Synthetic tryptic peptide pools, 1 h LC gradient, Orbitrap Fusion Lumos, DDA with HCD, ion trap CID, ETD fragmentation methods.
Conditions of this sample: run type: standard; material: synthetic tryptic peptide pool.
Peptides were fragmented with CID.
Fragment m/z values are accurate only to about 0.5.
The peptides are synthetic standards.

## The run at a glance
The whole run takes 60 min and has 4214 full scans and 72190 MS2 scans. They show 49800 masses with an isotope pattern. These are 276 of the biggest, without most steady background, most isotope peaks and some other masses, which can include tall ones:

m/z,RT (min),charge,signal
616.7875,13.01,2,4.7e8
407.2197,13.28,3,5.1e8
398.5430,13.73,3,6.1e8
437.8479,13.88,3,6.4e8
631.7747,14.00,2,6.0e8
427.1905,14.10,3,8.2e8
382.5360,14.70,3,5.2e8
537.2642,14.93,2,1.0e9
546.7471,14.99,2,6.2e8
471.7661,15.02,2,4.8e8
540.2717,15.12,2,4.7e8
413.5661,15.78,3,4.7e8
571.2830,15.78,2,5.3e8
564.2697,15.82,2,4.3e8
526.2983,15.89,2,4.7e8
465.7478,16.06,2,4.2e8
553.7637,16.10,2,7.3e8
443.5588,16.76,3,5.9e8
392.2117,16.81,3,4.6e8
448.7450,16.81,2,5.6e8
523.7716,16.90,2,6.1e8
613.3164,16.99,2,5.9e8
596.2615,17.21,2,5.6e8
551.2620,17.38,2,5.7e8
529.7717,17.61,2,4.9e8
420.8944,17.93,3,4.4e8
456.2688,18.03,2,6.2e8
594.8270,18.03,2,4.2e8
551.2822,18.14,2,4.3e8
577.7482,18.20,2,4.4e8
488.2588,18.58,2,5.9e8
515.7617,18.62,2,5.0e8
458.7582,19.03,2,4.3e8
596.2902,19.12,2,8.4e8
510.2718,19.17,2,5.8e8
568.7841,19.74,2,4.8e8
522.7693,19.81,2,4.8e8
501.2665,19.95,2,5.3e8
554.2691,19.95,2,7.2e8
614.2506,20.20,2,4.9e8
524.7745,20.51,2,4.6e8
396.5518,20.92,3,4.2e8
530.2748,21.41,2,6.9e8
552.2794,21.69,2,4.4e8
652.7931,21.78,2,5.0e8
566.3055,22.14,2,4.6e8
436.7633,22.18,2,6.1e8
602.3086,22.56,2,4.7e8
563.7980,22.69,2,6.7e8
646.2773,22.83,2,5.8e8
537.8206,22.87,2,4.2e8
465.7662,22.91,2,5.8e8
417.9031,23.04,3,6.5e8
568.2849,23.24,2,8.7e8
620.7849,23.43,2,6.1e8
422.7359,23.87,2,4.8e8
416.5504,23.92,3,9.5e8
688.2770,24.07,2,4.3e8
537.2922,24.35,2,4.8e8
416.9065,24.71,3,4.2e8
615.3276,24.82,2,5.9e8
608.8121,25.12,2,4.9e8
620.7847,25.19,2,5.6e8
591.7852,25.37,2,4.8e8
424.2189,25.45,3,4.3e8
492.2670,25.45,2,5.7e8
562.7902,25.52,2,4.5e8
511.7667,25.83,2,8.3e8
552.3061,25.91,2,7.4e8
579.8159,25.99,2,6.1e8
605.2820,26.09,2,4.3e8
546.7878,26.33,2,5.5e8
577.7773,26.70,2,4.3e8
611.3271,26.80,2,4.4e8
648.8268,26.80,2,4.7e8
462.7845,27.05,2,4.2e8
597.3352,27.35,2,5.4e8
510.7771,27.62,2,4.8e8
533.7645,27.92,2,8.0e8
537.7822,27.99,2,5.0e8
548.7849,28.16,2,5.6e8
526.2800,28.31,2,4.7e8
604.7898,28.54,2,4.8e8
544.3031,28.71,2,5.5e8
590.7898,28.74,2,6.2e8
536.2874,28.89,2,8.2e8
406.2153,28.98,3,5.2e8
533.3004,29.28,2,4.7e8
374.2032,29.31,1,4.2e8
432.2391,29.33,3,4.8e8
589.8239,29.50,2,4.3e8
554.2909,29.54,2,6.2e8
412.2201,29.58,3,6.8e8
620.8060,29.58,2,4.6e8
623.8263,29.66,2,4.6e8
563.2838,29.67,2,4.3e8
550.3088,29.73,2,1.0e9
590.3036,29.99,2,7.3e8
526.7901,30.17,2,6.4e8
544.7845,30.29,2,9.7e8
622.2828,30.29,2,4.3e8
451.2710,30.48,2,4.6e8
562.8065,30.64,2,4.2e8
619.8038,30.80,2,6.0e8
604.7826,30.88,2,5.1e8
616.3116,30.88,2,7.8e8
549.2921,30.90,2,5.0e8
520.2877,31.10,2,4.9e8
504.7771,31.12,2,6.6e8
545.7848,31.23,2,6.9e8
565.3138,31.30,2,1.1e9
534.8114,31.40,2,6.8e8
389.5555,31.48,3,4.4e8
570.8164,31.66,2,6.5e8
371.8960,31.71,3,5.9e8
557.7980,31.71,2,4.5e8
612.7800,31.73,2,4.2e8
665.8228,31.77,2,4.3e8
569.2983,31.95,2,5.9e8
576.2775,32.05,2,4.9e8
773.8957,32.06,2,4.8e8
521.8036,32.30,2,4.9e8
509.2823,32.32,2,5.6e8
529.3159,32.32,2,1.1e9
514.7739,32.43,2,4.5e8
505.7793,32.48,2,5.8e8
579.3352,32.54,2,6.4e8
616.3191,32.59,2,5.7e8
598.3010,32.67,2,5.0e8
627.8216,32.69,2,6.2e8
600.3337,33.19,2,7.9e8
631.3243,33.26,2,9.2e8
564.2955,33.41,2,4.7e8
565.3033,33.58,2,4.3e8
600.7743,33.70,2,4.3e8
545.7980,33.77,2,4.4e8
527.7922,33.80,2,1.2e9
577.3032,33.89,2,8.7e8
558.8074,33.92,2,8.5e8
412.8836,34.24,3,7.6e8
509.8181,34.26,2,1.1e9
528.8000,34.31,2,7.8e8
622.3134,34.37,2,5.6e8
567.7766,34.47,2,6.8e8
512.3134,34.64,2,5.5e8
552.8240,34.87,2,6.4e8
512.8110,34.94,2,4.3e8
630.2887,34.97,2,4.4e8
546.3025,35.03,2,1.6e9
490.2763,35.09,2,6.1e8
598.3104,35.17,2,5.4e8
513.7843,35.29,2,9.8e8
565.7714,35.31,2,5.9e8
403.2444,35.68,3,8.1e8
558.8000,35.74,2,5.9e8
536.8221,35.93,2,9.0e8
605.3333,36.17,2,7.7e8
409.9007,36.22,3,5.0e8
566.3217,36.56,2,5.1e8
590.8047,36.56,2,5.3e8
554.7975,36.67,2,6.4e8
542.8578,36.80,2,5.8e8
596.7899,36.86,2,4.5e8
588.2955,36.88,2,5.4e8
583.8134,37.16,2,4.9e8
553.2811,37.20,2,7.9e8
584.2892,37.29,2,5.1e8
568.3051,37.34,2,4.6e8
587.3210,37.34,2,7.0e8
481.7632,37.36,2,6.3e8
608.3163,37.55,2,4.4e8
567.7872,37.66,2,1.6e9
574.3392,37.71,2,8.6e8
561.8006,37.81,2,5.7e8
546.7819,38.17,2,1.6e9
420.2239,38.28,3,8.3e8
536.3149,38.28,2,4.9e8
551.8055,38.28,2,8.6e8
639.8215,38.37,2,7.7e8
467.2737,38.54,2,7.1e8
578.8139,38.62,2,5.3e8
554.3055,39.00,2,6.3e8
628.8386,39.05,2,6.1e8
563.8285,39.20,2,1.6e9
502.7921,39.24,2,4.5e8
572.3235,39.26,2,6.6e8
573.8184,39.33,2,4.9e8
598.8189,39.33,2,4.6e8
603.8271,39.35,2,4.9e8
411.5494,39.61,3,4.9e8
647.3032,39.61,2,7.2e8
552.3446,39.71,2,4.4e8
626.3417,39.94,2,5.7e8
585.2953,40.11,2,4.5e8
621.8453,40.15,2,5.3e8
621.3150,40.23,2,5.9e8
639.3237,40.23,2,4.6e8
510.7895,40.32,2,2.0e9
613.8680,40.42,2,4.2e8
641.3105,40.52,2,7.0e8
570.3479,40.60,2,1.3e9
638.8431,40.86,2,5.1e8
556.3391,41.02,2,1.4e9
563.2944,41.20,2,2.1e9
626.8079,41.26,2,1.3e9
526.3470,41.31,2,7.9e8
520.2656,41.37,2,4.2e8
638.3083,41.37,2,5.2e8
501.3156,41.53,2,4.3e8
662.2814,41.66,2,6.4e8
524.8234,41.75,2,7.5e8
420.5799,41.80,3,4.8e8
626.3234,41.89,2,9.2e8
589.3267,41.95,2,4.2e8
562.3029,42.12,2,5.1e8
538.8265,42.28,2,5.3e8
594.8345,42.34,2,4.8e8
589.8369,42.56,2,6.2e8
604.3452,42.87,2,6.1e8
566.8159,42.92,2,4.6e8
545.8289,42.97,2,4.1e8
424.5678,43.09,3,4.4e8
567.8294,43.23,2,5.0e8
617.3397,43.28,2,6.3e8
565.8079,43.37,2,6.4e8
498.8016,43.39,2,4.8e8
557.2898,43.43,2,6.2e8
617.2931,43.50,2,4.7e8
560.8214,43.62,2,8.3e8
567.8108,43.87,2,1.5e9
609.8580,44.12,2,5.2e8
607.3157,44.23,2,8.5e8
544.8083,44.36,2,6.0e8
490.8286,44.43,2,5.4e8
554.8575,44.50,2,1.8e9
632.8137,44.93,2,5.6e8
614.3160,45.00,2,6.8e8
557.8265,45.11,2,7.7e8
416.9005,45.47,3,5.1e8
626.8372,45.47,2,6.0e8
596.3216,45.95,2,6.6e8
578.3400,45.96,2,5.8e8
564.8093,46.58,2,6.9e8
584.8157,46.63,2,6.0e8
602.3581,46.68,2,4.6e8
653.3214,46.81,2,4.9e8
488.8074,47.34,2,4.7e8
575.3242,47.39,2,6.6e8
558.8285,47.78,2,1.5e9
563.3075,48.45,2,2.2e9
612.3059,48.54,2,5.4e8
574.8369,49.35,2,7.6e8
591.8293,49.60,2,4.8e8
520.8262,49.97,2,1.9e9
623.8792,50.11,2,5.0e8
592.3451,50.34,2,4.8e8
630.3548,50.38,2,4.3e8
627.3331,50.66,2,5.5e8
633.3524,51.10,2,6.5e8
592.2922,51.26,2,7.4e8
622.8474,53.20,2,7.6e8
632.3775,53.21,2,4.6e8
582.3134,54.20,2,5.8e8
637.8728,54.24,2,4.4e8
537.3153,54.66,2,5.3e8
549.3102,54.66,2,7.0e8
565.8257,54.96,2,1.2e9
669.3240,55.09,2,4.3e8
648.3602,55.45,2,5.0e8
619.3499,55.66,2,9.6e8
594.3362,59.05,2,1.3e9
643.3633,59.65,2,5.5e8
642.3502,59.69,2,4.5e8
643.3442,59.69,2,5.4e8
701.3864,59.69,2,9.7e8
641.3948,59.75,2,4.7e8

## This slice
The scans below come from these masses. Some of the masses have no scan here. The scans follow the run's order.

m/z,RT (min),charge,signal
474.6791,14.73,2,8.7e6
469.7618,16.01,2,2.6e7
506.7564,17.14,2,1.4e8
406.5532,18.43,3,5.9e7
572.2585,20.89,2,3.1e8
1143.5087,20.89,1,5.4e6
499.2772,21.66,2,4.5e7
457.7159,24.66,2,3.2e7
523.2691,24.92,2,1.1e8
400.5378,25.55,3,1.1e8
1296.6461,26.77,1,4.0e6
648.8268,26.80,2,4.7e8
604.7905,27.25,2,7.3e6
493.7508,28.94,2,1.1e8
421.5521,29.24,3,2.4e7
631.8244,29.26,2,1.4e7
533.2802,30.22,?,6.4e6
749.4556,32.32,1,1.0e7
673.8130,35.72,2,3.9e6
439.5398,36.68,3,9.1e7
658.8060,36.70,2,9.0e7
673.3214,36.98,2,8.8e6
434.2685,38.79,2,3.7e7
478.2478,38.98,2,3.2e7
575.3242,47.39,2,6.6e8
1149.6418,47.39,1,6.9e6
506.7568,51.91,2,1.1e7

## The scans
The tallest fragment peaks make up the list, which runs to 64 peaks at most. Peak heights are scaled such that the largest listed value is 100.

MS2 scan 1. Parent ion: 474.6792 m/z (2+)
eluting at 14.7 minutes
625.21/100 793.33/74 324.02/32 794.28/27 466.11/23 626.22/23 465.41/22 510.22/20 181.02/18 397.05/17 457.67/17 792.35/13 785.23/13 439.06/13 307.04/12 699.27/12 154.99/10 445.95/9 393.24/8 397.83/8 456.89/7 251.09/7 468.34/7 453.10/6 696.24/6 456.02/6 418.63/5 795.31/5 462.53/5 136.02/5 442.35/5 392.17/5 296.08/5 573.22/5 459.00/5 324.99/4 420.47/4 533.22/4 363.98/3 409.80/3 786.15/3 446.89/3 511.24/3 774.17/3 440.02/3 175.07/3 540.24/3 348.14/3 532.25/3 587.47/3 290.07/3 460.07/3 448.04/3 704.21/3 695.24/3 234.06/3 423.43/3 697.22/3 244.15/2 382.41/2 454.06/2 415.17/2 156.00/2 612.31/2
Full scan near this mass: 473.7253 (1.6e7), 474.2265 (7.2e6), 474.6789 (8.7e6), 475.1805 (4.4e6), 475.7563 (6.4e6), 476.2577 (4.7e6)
Leading candidate: YC(+57.02)DGYDR (very high)
Assigned peaks: y1 at 175.07, y2 at 290.07, a2 at 296.08, b2-NH3 at 307.04, b2 at 324.02, y6^2+ at 393.24, b3 at 439.06, b3 isotope at 440.02, y3 at 453.10, y3 isotope at 454.06, parent-H2O^2+ at 465.41, y4 at 510.22, y4 isotope at 511.24, y5 at 625.21, y5 isotope at 626.22, b6 at 774.17, y6 at 785.23, y6 isotope at 786.15

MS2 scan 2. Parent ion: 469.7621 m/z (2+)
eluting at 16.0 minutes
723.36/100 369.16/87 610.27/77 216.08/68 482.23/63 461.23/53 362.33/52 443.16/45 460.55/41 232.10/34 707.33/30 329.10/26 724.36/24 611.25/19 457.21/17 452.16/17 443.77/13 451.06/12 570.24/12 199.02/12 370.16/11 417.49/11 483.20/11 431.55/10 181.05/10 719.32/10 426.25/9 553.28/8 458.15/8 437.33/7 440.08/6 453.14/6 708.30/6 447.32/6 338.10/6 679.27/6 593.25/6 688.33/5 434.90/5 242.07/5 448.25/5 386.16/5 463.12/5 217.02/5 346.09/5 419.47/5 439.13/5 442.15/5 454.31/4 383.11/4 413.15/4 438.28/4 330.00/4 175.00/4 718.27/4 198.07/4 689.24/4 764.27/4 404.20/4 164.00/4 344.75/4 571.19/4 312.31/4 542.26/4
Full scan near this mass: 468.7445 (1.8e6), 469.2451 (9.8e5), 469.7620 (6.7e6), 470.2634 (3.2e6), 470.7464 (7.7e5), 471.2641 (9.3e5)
Leading candidate: SQLQIHGR (very high)
Assigned peaks: y1 at 175.00, b2-H2O at 198.07, b2-NH3 at 199.02, b2 at 216.08, y2 at 232.10, b3 at 329.10, y6^2+ at 362.33, y3 at 369.16, y3 isotope at 370.16, y7^2+ at 426.25, b4-H2O at 439.13, b4-NH3 at 440.08, b4 at 457.21, parent-H2O^2+ at 460.55, y4 at 482.23, y4 isotope at 483.20, a5 at 542.26, b5-NH3 at 553.28, b5 at 570.24, b5 isotope at 571.19, y5-NH3 at 593.25, y5 at 610.27, y5 isotope at 611.25, b6 at 707.33, b6 isotope at 708.30, y6 at 723.36, y6 isotope at 724.36, b7 at 764.27

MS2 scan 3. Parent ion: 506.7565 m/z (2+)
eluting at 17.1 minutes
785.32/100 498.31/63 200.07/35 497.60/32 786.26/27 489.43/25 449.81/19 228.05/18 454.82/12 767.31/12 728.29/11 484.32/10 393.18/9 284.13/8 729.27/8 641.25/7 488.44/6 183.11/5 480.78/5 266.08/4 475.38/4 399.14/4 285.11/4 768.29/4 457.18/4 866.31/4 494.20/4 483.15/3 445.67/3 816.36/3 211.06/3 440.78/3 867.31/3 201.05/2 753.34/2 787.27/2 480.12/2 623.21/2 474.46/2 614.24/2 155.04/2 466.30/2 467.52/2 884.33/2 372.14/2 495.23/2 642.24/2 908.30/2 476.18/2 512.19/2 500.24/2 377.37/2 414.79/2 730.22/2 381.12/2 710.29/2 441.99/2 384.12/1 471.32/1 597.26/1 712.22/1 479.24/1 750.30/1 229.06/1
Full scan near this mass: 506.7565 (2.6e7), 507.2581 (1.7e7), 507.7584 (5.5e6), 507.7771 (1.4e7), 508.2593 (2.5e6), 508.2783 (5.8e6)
Leading candidate: NLGSEIDHK (very high)
Assigned peaks: a2 at 200.07, b2-NH3 at 211.06, b2 at 228.05, y2-H2O at 266.08, y2 at 284.13, b3 at 285.11, b4 at 372.14, y7^2+ at 393.18, y3 at 399.14, y8^2+ at 449.81, b5-H2O at 483.15, y4-H2O at 494.20, parent-H2O^2+ at 497.60, b6 at 614.24, y5-H2O at 623.21, y5 at 641.25, y5 isotope at 642.24, y6 at 728.29, b7 at 729.27, b7 isotope at 730.22, y7-H2O at 767.31, y7 at 785.32, y7 isotope at 786.26, b8 at 866.31, b8 isotope at 867.31

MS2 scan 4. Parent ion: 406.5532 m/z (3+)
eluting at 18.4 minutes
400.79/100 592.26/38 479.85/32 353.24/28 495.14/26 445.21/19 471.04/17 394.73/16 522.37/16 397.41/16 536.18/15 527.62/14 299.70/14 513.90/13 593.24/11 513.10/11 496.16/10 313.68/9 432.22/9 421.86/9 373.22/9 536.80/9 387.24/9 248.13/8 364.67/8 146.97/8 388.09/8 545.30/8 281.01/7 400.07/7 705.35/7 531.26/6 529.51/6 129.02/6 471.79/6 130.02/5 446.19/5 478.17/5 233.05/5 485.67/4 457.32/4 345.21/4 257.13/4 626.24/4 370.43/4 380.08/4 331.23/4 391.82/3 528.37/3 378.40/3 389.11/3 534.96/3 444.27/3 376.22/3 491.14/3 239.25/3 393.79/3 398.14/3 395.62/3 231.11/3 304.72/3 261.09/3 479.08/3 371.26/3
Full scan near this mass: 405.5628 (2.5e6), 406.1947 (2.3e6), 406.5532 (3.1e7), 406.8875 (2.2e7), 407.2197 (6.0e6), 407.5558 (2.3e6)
Leading candidate: C(+57.02)SKHIFNAIK (very high)
Assigned peaks: y1 at 146.97, b2 at 248.13, b5^2+ at 313.68, y3 at 331.23, y6^2+ or y9^3+ at 353.24, b3 at 376.22, b6^2+ at 387.24, parent-H2O^3+ at 400.79, y7^2+ at 421.86, y4 at 445.21, y4 isotope at 446.19, b8^2+ at 479.85, b4-H2O at 495.14, b4 at 513.10, b9^2+ at 536.18, y5 at 592.26, y5 isotope at 593.24, b5 at 626.24, y6 at 705.35

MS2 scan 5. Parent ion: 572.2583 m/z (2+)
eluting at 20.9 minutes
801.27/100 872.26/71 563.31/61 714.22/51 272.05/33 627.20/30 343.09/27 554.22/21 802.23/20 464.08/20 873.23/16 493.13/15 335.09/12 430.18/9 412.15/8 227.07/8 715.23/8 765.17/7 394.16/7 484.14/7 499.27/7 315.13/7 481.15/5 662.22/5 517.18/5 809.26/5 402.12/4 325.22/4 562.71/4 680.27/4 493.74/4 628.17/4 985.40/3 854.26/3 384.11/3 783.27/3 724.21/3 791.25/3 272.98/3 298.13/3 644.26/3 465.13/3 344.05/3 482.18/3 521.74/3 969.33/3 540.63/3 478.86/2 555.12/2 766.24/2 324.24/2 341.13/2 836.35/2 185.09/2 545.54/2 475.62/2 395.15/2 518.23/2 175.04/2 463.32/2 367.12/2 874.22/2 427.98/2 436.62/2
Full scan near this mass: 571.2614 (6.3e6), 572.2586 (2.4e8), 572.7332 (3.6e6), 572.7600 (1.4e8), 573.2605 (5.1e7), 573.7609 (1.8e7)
Leading candidate: TGLASSYEC(+57.02)R (very high)
Assigned peaks: y1 at 175.04, b3 at 272.05, a4 at 315.13, b4-H2O at 325.22, y2 at 335.09, b4 at 343.09, a5 at 402.12, b5-H2O at 412.15, b5 at 430.18, y3 at 464.08, y3 isotope at 465.13, y8^2+ at 493.13, b6-H2O at 499.27, b6 at 517.18, b6 isotope at 518.23, y9^2+ at 521.74, parent-H2O^2+ at 563.31, y4 at 627.20, y4 isotope at 628.17, b7-H2O at 662.22, b7 at 680.27, y5 at 714.22, y5 isotope at 715.23, y6-H2O at 783.27, b8-H2O at 791.25, y6 at 801.27, y6 isotope at 802.23, b8 at 809.26, y7-H2O at 854.26, y7 at 872.26, y7 isotope at 873.23, b9 at 969.33, y8 at 985.40

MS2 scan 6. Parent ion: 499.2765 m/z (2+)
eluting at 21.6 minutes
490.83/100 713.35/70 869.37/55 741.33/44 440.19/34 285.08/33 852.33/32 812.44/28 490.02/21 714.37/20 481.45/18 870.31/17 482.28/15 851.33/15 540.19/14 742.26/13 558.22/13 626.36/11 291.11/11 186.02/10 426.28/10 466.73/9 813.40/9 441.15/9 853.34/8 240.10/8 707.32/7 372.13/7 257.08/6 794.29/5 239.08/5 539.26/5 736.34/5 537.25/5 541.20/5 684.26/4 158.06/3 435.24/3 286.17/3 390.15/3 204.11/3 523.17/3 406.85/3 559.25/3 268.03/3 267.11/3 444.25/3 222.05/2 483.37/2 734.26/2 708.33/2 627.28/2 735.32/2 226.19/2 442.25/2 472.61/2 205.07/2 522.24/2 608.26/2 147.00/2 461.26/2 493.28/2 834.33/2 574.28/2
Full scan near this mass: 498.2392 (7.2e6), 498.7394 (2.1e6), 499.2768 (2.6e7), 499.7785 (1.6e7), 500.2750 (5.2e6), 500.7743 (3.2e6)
Leading candidate: KQGFFVSGK (very high)
Assigned peaks: y1 at 147.00, y2-H2O at 186.02, y2 at 204.11, b2-H2O at 239.08, b2-NH3 at 240.10, b2 at 257.08, y3 at 291.11, y4-H2O at 372.13, y4 at 390.15, b8^2+ or y8-H2O^2+ at 426.28, y8^2+ at 435.24, b4-NH3 at 444.25, b4 at 461.26, parent-H2O^2+ at 490.02, y5 at 537.25, b5 at 608.26, y6 at 684.26, b6 at 707.32, b6 isotope at 708.33, y7 at 741.33, y7 isotope at 742.26, b7 at 794.29, b8 at 851.33, y8-NH3 at 852.33, y8-NH3 isotope at 853.34, y8 at 869.37, y8 isotope at 870.31

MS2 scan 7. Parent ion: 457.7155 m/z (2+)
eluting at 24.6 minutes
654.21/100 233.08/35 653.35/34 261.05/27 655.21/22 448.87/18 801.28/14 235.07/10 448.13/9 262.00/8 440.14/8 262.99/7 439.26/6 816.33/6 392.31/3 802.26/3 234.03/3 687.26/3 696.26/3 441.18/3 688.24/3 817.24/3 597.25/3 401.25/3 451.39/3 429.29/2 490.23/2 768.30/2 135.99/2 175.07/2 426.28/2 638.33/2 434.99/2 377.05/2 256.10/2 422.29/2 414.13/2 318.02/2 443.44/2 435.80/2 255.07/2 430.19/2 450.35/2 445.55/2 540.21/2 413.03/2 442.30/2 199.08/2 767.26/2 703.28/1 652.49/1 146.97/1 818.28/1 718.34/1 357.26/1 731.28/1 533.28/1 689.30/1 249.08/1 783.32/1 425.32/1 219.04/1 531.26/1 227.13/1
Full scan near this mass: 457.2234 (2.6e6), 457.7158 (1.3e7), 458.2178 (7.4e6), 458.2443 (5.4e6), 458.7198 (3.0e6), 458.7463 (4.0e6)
Leading candidate: IFGGYDDK (very high)
Assigned peaks: immonium Y at 135.99, a2 at 233.08, b2 at 261.05, y7^2+ at 401.25, parent-H2O^2+ at 448.87, y5 at 597.25, b6 at 653.35, y6 at 654.21, y6 isotope at 655.21, b7 at 768.30, y7 at 801.28, y7 isotope at 802.26

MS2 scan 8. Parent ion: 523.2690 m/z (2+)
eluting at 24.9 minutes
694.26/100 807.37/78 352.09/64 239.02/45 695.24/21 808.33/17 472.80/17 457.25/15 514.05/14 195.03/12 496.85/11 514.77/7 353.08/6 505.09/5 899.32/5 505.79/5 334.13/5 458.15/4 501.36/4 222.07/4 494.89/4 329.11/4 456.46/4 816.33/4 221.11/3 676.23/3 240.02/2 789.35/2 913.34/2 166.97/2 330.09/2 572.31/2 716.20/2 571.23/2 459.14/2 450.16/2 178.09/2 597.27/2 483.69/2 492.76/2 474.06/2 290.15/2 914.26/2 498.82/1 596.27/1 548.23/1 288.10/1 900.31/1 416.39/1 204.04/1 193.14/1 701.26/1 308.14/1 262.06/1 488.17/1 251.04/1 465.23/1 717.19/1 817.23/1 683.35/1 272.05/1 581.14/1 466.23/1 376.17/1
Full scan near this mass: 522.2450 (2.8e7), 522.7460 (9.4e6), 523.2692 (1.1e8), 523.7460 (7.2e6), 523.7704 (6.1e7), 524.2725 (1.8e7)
Leading candidate: THLPFSTDK (very high)
Assigned peaks: b2-H2O at 221.11, b2 at 239.02, b3-H2O at 334.13, b3 at 352.09, b3 isotope at 353.08, y8^2+ at 472.80, parent-H2O^2+ at 514.05, y6-H2O at 676.23, y6 at 694.26, y6 isotope at 695.24, y7-H2O at 789.35, y7 at 807.37, y7 isotope at 808.33, b8 at 899.32, b8 isotope at 900.31

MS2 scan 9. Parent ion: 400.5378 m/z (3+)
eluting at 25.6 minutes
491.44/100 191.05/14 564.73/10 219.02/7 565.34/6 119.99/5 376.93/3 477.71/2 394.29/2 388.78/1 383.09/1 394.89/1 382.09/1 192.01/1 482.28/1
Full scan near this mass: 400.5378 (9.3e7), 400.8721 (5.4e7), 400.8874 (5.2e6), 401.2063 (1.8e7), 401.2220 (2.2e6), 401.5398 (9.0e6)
Leading candidate: AFGRFSC(+57.02)LNK (low)
Assigned peaks: immonium F at 119.99, a2 at 191.05, b2 at 219.02, y9^3+ at 376.93, y8^2+ at 491.44, y9^2+ at 564.73

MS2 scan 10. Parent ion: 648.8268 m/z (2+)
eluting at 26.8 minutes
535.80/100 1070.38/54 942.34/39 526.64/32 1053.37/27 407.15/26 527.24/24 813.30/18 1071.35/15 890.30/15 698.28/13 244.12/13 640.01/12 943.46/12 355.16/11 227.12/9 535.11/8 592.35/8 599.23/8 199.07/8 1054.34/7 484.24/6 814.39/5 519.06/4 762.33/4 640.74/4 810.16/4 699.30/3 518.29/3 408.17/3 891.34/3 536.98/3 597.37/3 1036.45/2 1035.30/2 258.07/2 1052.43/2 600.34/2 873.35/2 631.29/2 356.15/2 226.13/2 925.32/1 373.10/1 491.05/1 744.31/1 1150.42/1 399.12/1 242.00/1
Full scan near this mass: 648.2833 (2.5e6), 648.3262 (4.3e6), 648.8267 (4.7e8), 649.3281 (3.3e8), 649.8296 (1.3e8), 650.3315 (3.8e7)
Leading candidate: LIQEDYQYPK (very high)
Assigned peaks: a2 at 199.07, y2-H2O at 226.13, b2 at 227.12, y2 at 244.12, b3 at 355.16, b3 isotope at 356.15, y3 at 407.15, y3 isotope at 408.17, b4 at 484.24, y4-NH3 at 518.29, y8-H2O^2+ at 526.64, y4 at 535.11, y8^2+ at 535.80, y9^2+ at 592.35, b5 at 599.23, b5 isotope at 600.34, parent-H2O^2+ at 640.01, y5 at 698.28, y5 isotope at 699.30, b6-H2O at 744.31, b6 at 762.33, y6 at 813.30, y6 isotope at 814.39, b7-NH3 at 873.35, b7 at 890.30, b7 isotope at 891.34, y7 at 942.34, y7 isotope at 943.46, b8-H2O at 1035.30, b8-NH3 at 1036.45, y8-H2O at 1052.43, b8 at 1053.37, b8 isotope at 1054.34, y8 at 1070.38, y8 isotope at 1071.35

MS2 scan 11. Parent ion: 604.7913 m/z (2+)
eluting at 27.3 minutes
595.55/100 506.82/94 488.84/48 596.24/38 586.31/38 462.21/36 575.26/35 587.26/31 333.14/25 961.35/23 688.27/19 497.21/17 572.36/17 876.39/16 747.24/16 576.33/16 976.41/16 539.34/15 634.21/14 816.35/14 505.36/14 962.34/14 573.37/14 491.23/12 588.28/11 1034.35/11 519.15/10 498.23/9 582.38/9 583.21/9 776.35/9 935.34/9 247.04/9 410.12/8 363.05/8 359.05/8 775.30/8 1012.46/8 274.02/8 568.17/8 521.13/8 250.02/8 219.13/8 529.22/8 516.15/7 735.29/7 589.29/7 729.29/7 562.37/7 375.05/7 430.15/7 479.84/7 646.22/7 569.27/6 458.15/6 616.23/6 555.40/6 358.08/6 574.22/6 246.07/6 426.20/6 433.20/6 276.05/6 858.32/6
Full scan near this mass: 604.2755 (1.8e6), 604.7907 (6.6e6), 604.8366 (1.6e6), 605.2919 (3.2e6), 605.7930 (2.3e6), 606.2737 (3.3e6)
Leading candidate: SSLSTSSPESAR (moderate)
Assigned peaks: y2 at 246.07, y3 at 333.14, b4 at 375.05, b5-H2O at 458.15, y4 at 462.21, parent-H2O^2+ at 595.55, y6 at 646.22, b8-H2O at 729.29, b8 at 747.24, y8-H2O at 816.35, b9-H2O at 858.32, b9 at 876.39, b11 or y10 at 1034.35

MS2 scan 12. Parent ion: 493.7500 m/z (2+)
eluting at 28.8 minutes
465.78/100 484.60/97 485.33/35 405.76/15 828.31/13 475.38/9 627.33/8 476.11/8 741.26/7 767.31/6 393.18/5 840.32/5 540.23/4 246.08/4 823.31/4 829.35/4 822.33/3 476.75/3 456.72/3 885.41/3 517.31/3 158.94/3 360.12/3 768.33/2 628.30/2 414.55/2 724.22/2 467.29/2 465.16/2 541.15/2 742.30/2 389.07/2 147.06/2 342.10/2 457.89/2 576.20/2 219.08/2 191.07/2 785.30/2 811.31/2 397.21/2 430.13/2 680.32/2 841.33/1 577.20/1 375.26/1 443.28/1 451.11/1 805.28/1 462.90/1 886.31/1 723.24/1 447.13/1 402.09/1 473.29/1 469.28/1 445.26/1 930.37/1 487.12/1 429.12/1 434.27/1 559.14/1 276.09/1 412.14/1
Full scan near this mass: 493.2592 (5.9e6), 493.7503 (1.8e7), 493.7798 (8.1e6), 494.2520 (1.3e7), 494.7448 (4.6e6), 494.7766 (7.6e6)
Leading candidate: TGSNSFFVK (very high)
Assigned peaks: y1 at 147.06, b2 at 158.94, b4-H2O at 342.10, b4 at 360.12, y3 at 393.18, y7-H2O^2+ at 405.76, parent-H2O^2+ at 484.60, y4 at 540.23, y5 at 627.33, y5 isotope at 628.30, b8-H2O at 822.33, b8-NH3 at 823.31, y7 at 828.31, y7 isotope at 829.35, b8 at 840.32, b8 isotope at 841.33, y8 at 885.41, y8 isotope at 886.31

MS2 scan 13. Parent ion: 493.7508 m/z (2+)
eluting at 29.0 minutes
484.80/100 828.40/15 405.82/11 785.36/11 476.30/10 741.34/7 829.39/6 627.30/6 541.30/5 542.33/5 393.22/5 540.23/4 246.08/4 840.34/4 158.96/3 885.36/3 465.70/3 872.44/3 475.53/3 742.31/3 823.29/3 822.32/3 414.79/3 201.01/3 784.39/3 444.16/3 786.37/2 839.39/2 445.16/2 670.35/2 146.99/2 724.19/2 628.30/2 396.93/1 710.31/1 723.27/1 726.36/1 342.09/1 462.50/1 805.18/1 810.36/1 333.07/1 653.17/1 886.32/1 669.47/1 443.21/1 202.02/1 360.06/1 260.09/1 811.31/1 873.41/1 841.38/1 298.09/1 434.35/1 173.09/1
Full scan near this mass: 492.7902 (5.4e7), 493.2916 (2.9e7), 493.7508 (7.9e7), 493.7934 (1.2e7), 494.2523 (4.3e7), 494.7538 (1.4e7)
Same precursor as scan 12 and at about the same time. The peaks in common include that scan's b2, b8, y3, y4, y5, y7 and y8.
Leading candidate: TGSNSFFVK (very high)
Assigned peaks: b2 at 158.96, y3 at 393.22, y7-H2O^2+ at 405.82, y7^2+ at 414.79, parent-H2O^2+ at 484.80, y4 at 540.23, y5 at 627.30, y5 isotope at 628.30, b8-H2O at 822.32, b8-NH3 at 823.29, y7 at 828.40, y7 isotope at 829.39, b8 at 840.34, b8 isotope at 841.38, y8 at 885.36, y8 isotope at 886.32

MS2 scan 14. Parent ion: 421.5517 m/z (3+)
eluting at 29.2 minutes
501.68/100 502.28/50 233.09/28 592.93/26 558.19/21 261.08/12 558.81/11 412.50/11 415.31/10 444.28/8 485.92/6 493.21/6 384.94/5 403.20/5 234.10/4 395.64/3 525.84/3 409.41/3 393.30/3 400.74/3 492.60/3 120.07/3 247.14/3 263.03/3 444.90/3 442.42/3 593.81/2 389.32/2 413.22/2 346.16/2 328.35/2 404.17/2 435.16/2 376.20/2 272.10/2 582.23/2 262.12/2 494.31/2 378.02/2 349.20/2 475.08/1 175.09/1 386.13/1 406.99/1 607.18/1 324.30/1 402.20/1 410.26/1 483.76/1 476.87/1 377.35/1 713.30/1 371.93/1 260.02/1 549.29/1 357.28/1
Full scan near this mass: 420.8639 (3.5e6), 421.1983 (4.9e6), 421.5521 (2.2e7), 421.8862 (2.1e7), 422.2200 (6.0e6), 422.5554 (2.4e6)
Leading candidate: FLDSSGYFAKK (very high)
Assigned peaks: a2 at 233.09, y4^2+ at 247.14, b2 at 261.08, y3 at 346.16, y7^2+ at 400.74, y8^2+ at 444.28, y9^2+ at 501.68, y10^2+ at 558.19

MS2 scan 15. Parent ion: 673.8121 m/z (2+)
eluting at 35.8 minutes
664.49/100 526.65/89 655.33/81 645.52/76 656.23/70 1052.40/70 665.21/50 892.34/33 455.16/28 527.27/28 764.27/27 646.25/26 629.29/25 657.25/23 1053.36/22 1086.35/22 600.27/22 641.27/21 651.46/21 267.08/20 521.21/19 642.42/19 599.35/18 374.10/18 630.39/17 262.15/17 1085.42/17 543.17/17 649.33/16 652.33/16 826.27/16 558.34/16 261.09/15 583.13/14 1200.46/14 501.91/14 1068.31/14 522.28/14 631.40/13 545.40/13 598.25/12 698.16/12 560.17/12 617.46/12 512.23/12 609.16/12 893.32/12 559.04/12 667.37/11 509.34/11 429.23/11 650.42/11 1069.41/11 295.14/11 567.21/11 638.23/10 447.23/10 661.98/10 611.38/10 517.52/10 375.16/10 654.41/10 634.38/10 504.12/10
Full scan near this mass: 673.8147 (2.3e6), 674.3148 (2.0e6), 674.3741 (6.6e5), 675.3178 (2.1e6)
Leading candidate: FFC(+57.02)QN(+0.98)QFLNK (high)
Assigned peaks: y2 at 261.09, a2 at 267.08, b2 at 295.14, y3 at 374.10, b3 at 455.16, y4 at 521.21, y8^2+ at 526.65, b4 at 583.13, y9^2+ at 600.27, y5 at 649.33, parent-H2O^2+ at 664.49, b5 at 698.16, y6 at 764.27, b6 at 826.27, y7 at 892.34, y7 isotope at 893.32, y8 at 1052.40, y8 isotope at 1053.36, b8-H2O at 1068.31, b8-H2O isotope at 1069.41, b8 at 1086.35, b9 at 1200.46

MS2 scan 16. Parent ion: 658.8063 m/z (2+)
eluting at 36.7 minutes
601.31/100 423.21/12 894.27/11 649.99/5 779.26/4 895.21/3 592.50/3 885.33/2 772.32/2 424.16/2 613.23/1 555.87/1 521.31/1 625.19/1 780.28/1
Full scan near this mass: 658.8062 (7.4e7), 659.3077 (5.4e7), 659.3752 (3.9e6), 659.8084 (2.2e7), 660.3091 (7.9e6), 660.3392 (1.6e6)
Leading candidate: DC(+57.02)RLFSDFTR (very high)
Assigned peaks: y3 at 423.21, y3 isotope at 424.16, y9^2+ at 601.31, b6 at 779.26, b6 isotope at 780.28, y7 at 885.33, b7 at 894.27, b7 isotope at 895.21

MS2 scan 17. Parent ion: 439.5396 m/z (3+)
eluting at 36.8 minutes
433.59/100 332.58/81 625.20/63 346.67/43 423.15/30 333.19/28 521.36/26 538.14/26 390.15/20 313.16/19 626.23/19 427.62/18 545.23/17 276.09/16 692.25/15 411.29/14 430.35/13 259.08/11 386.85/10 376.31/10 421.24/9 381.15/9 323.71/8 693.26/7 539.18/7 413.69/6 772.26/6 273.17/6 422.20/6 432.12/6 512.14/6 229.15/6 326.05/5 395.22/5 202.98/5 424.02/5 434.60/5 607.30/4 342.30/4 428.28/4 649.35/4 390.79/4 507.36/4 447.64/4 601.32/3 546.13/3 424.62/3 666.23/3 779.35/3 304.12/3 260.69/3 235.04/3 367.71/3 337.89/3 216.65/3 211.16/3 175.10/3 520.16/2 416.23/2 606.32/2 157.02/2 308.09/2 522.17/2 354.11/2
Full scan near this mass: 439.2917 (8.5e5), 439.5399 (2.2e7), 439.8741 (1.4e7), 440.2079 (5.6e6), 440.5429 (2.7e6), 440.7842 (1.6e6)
The same neutral mass as scan 16, at another charge and at about the same time. The peaks in common include that scan's b6, y3 and y9^2+.
Leading candidate: DC(+57.02)RLFSDFTR (very high)
Assigned peaks: y1-H2O at 157.02, y1 at 175.10, y2-NH3 at 259.08, y2 at 276.09, y5^2+ at 313.16, b5^2+ at 346.67, b6-H2O^2+ at 381.15, y6^2+ at 386.85, b6^2+ at 390.15, y3 at 423.15, y3 isotope at 424.02, b3 at 432.12, parent-H2O^3+ at 433.59, b7^2+ at 447.64, y4-H2O at 520.16, y8^2+ or b8^2+ at 521.36, y4 at 538.14, y4 isotope at 539.18, b4 at 545.23, b4 isotope at 546.13, y9^2+ at 601.32, y5 at 625.20, y5 isotope at 626.23, b5 at 692.25, b5 isotope at 693.26, y6 at 772.26, b6 at 779.35

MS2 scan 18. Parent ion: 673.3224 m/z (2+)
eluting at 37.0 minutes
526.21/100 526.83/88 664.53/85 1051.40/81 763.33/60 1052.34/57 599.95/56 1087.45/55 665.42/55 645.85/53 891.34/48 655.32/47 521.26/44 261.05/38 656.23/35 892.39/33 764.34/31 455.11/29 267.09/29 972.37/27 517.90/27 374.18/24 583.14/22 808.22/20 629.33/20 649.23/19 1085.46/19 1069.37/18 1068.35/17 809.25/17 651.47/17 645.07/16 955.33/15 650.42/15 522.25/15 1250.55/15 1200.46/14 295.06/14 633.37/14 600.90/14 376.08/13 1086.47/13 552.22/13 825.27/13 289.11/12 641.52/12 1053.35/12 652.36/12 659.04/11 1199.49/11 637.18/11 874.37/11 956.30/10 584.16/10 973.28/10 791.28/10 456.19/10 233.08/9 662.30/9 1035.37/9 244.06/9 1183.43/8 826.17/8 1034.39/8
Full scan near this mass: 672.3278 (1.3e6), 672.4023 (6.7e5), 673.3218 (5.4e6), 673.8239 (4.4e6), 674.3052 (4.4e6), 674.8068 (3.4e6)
Relative to scan 15, this peptide measures about 0.98 Da lighter. Shared peaks include that scan's b3, b4, y2, y3, y4, y5, y8^2+ and y9^2+.
Leading candidate: FFC(+57.02)QNQFLNK (very high)
Assigned peaks: y2-NH3 at 244.06, y2 at 261.05, a2 at 267.09, b2 at 295.06, y3 at 374.18, b3 at 455.11, b3 isotope at 456.19, y4 at 521.26, y4 isotope at 522.25, y8^2+ at 526.21, b4 at 583.14, b4 isotope at 584.16, y9^2+ at 599.95, y5 at 649.23, parent-H2O^2+ at 664.53, y6 at 763.33, y6 isotope at 764.34, b6-NH3 at 808.22, b6 at 825.27, b6 isotope at 826.17, y7-NH3 at 874.37, y7 at 891.34, y7 isotope at 892.39, b7-NH3 at 955.33, b7-NH3 isotope at 956.30, b7 at 972.37, b7 isotope at 973.28, y8-NH3 at 1034.39, y8 at 1051.40, y8 isotope at 1052.34, b8-NH3 at 1068.35, b8 at 1085.46, b8 isotope at 1086.47, b9 at 1199.49

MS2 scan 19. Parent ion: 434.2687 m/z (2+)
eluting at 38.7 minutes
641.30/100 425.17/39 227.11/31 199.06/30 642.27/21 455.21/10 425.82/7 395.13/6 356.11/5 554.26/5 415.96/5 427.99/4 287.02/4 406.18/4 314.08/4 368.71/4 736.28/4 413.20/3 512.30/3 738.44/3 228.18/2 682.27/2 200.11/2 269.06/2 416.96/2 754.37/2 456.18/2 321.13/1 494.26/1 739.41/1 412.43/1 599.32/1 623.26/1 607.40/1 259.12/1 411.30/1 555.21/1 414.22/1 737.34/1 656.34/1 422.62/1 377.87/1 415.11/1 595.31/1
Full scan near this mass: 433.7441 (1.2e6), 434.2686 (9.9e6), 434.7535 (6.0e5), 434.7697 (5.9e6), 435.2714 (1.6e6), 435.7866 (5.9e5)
Leading candidate: LISVVSHL (moderate); LISVVSHI (very low)
These differ only by I and L, which have the same mass.
Assigned peaks for the first candidate: a2 at 199.06, b2 at 227.11, y2 at 269.06, b3 at 314.08, y3 at 356.11, b4-H2O at 395.13, b4 at 413.20, b4 isotope at 414.22, parent-H2O^2+ at 425.17, y4 at 455.21, y4 isotope at 456.18, b5 at 512.30, y5 at 554.26, y5 isotope at 555.21, y6 at 641.30, y6 isotope at 642.27

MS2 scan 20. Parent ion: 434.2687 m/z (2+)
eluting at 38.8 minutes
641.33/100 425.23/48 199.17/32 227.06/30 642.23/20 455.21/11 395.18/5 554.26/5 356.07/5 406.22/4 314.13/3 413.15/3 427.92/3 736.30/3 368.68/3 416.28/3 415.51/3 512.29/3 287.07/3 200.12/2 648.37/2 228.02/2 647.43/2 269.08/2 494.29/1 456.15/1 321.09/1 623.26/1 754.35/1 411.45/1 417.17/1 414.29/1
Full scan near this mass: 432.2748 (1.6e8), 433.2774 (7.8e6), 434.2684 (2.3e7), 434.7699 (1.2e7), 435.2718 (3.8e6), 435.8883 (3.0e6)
Leading candidate: LISVVSHL (moderate); LISVVSHI (very low)
These differ only by I and L, which have the same mass.
Assigned peaks for the first candidate: a2 at 199.17, b2 at 227.06, y2 at 269.08, b3 at 314.13, y3 at 356.07, b4-H2O at 395.18, b4 at 413.15, b4 isotope at 414.29, parent-H2O^2+ at 425.23, y4 at 455.21, y4 isotope at 456.15, b5-H2O at 494.29, b5 at 512.29, y5 at 554.26, y6 at 641.33, y6 isotope at 642.23

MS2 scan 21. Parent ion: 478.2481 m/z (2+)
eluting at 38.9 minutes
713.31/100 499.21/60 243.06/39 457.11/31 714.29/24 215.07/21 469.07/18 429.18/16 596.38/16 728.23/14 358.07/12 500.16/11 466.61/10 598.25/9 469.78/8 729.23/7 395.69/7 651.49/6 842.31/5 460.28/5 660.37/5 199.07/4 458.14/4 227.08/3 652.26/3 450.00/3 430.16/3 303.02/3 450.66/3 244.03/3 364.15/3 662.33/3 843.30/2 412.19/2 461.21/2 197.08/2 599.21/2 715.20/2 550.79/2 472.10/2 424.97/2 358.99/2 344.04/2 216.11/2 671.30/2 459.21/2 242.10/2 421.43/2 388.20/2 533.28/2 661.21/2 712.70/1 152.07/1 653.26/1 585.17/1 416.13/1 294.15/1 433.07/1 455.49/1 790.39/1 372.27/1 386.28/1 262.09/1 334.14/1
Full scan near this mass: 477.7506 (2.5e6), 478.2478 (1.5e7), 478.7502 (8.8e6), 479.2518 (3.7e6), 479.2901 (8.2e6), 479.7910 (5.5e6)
Leading candidate: LEDVPVHF (very high)
Assigned peaks: a2 at 215.07, b2 at 243.06, y2 at 303.02, b3 at 358.07, b3 isotope at 358.99, a4 at 429.18, b4 at 457.11, b4 isotope at 458.14, parent-H2O^2+ at 469.07, y4 at 499.21, y4 isotope at 500.16, y5 at 598.25, y5 isotope at 599.21, y6 at 713.31, y6 isotope at 714.29, y7 at 842.31, y7 isotope at 843.30

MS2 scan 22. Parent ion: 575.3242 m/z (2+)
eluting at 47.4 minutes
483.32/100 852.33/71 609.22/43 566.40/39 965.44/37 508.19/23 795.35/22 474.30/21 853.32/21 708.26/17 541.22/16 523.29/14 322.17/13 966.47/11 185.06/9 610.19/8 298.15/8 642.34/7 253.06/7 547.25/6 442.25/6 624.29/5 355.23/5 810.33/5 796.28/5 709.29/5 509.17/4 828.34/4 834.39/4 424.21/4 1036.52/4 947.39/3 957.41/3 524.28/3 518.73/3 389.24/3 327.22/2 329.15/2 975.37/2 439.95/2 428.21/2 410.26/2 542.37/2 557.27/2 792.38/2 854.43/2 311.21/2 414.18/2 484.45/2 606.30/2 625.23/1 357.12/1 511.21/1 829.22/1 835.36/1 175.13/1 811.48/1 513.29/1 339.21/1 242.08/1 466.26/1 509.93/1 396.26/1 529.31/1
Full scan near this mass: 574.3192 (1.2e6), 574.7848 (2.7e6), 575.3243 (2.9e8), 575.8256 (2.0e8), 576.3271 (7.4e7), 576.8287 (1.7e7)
Leading candidate: LAIGSVTWFR (very high)
Assigned peaks: b2 at 185.06, b3 at 298.15, y2 at 322.17, a4 at 327.22, b4 at 355.23, b5-H2O at 424.21, b5 at 442.25, y8-H2O^2+ at 474.30, y8^2+ at 483.32, y3 at 508.19, y3 isotope at 509.17, y9^2+ at 518.73, b6-H2O at 523.29, b6 at 541.22, b6 isotope at 542.37, parent-H2O^2+ at 566.40, y4 at 609.22, y4 isotope at 610.19, b7-H2O at 624.29, b7-H2O isotope at 625.23, b7 at 642.34, y5 at 708.26, y5 isotope at 709.29, y6 at 795.35, y6 isotope at 796.28, b8-H2O at 810.33, b8-H2O isotope at 811.48, b8 at 828.34, b8 isotope at 829.22, y7-H2O at 834.39, y7 at 852.33, y7 isotope at 853.32, b9-H2O at 957.41, y8 at 965.44, y8 isotope at 966.47, b9 at 975.37, y9 at 1036.52

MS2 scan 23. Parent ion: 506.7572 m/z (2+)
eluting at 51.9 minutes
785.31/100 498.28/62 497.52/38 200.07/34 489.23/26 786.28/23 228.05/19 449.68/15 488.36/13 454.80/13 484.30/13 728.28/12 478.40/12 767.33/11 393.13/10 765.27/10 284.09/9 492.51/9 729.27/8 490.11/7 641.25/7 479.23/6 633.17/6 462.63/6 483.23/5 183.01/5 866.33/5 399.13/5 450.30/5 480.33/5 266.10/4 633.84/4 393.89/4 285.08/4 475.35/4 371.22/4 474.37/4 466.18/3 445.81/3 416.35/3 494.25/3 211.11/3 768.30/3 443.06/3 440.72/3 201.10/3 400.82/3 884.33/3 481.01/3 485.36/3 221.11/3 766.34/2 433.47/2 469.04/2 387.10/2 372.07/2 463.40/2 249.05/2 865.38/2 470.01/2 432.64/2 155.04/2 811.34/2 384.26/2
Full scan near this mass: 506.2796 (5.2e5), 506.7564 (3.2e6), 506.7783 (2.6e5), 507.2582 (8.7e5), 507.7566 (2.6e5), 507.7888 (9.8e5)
Same precursor as scan 3, but 35 min later. Shared peaks include scan 3's b8, y2, y3, y5, y6, y7, y7^2+ and y8^2+.
Leading candidate: NLGSEIDHK (very high)
Assigned peaks: a2 at 200.07, b2-NH3 at 211.11, b2 at 228.05, y2-H2O at 266.10, y2 at 284.09, y7^2+ at 393.13, y3 at 399.13, y8^2+ at 449.68, b5-H2O at 483.23, y4-H2O at 494.25, parent-H2O^2+ at 497.52, y5 at 641.25, y6 at 728.28, y7-H2O at 767.33, y7 at 785.31, y7 isotope at 786.28, b8 at 866.33

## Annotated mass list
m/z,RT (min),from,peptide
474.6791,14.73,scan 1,YC(+57.02)DGYDR
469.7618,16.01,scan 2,SQLQIHGR
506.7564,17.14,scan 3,NLGSEIDHK
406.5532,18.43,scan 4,C(+57.02)SKHIFNAIK
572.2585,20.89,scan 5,TGLASSYEC(+57.02)R
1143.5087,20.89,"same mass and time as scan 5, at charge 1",TGLASSYEC(+57.02)R
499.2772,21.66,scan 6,KQGFFVSGK
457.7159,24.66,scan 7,IFGGYDDK
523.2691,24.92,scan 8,THLPFSTDK
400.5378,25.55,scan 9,AFGRFSC(+57.02)LNK (uncertain)
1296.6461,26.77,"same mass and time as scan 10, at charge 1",LIQEDYQYPK
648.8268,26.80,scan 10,LIQEDYQYPK
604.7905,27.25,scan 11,SSLSTSSPESAR (uncertain)
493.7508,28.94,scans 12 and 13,TGSNSFFVK
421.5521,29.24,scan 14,FLDSSGYFAKK
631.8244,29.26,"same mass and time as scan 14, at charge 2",FLDSSGYFAKK
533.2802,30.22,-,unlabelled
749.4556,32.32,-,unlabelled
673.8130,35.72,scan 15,FFC(+57.02)QN(+0.98)QFLNK
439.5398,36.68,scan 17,DC(+57.02)RLFSDFTR
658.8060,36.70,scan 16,DC(+57.02)RLFSDFTR
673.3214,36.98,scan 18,FFC(+57.02)QNQFLNK
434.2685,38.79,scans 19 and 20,LISVVSHL (I or L uncertain)
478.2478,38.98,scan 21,LEDVPVHF
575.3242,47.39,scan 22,LAIGSVTWFR
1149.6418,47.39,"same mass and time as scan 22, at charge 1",LAIGSVTWFR
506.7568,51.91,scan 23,NLGSEIDHK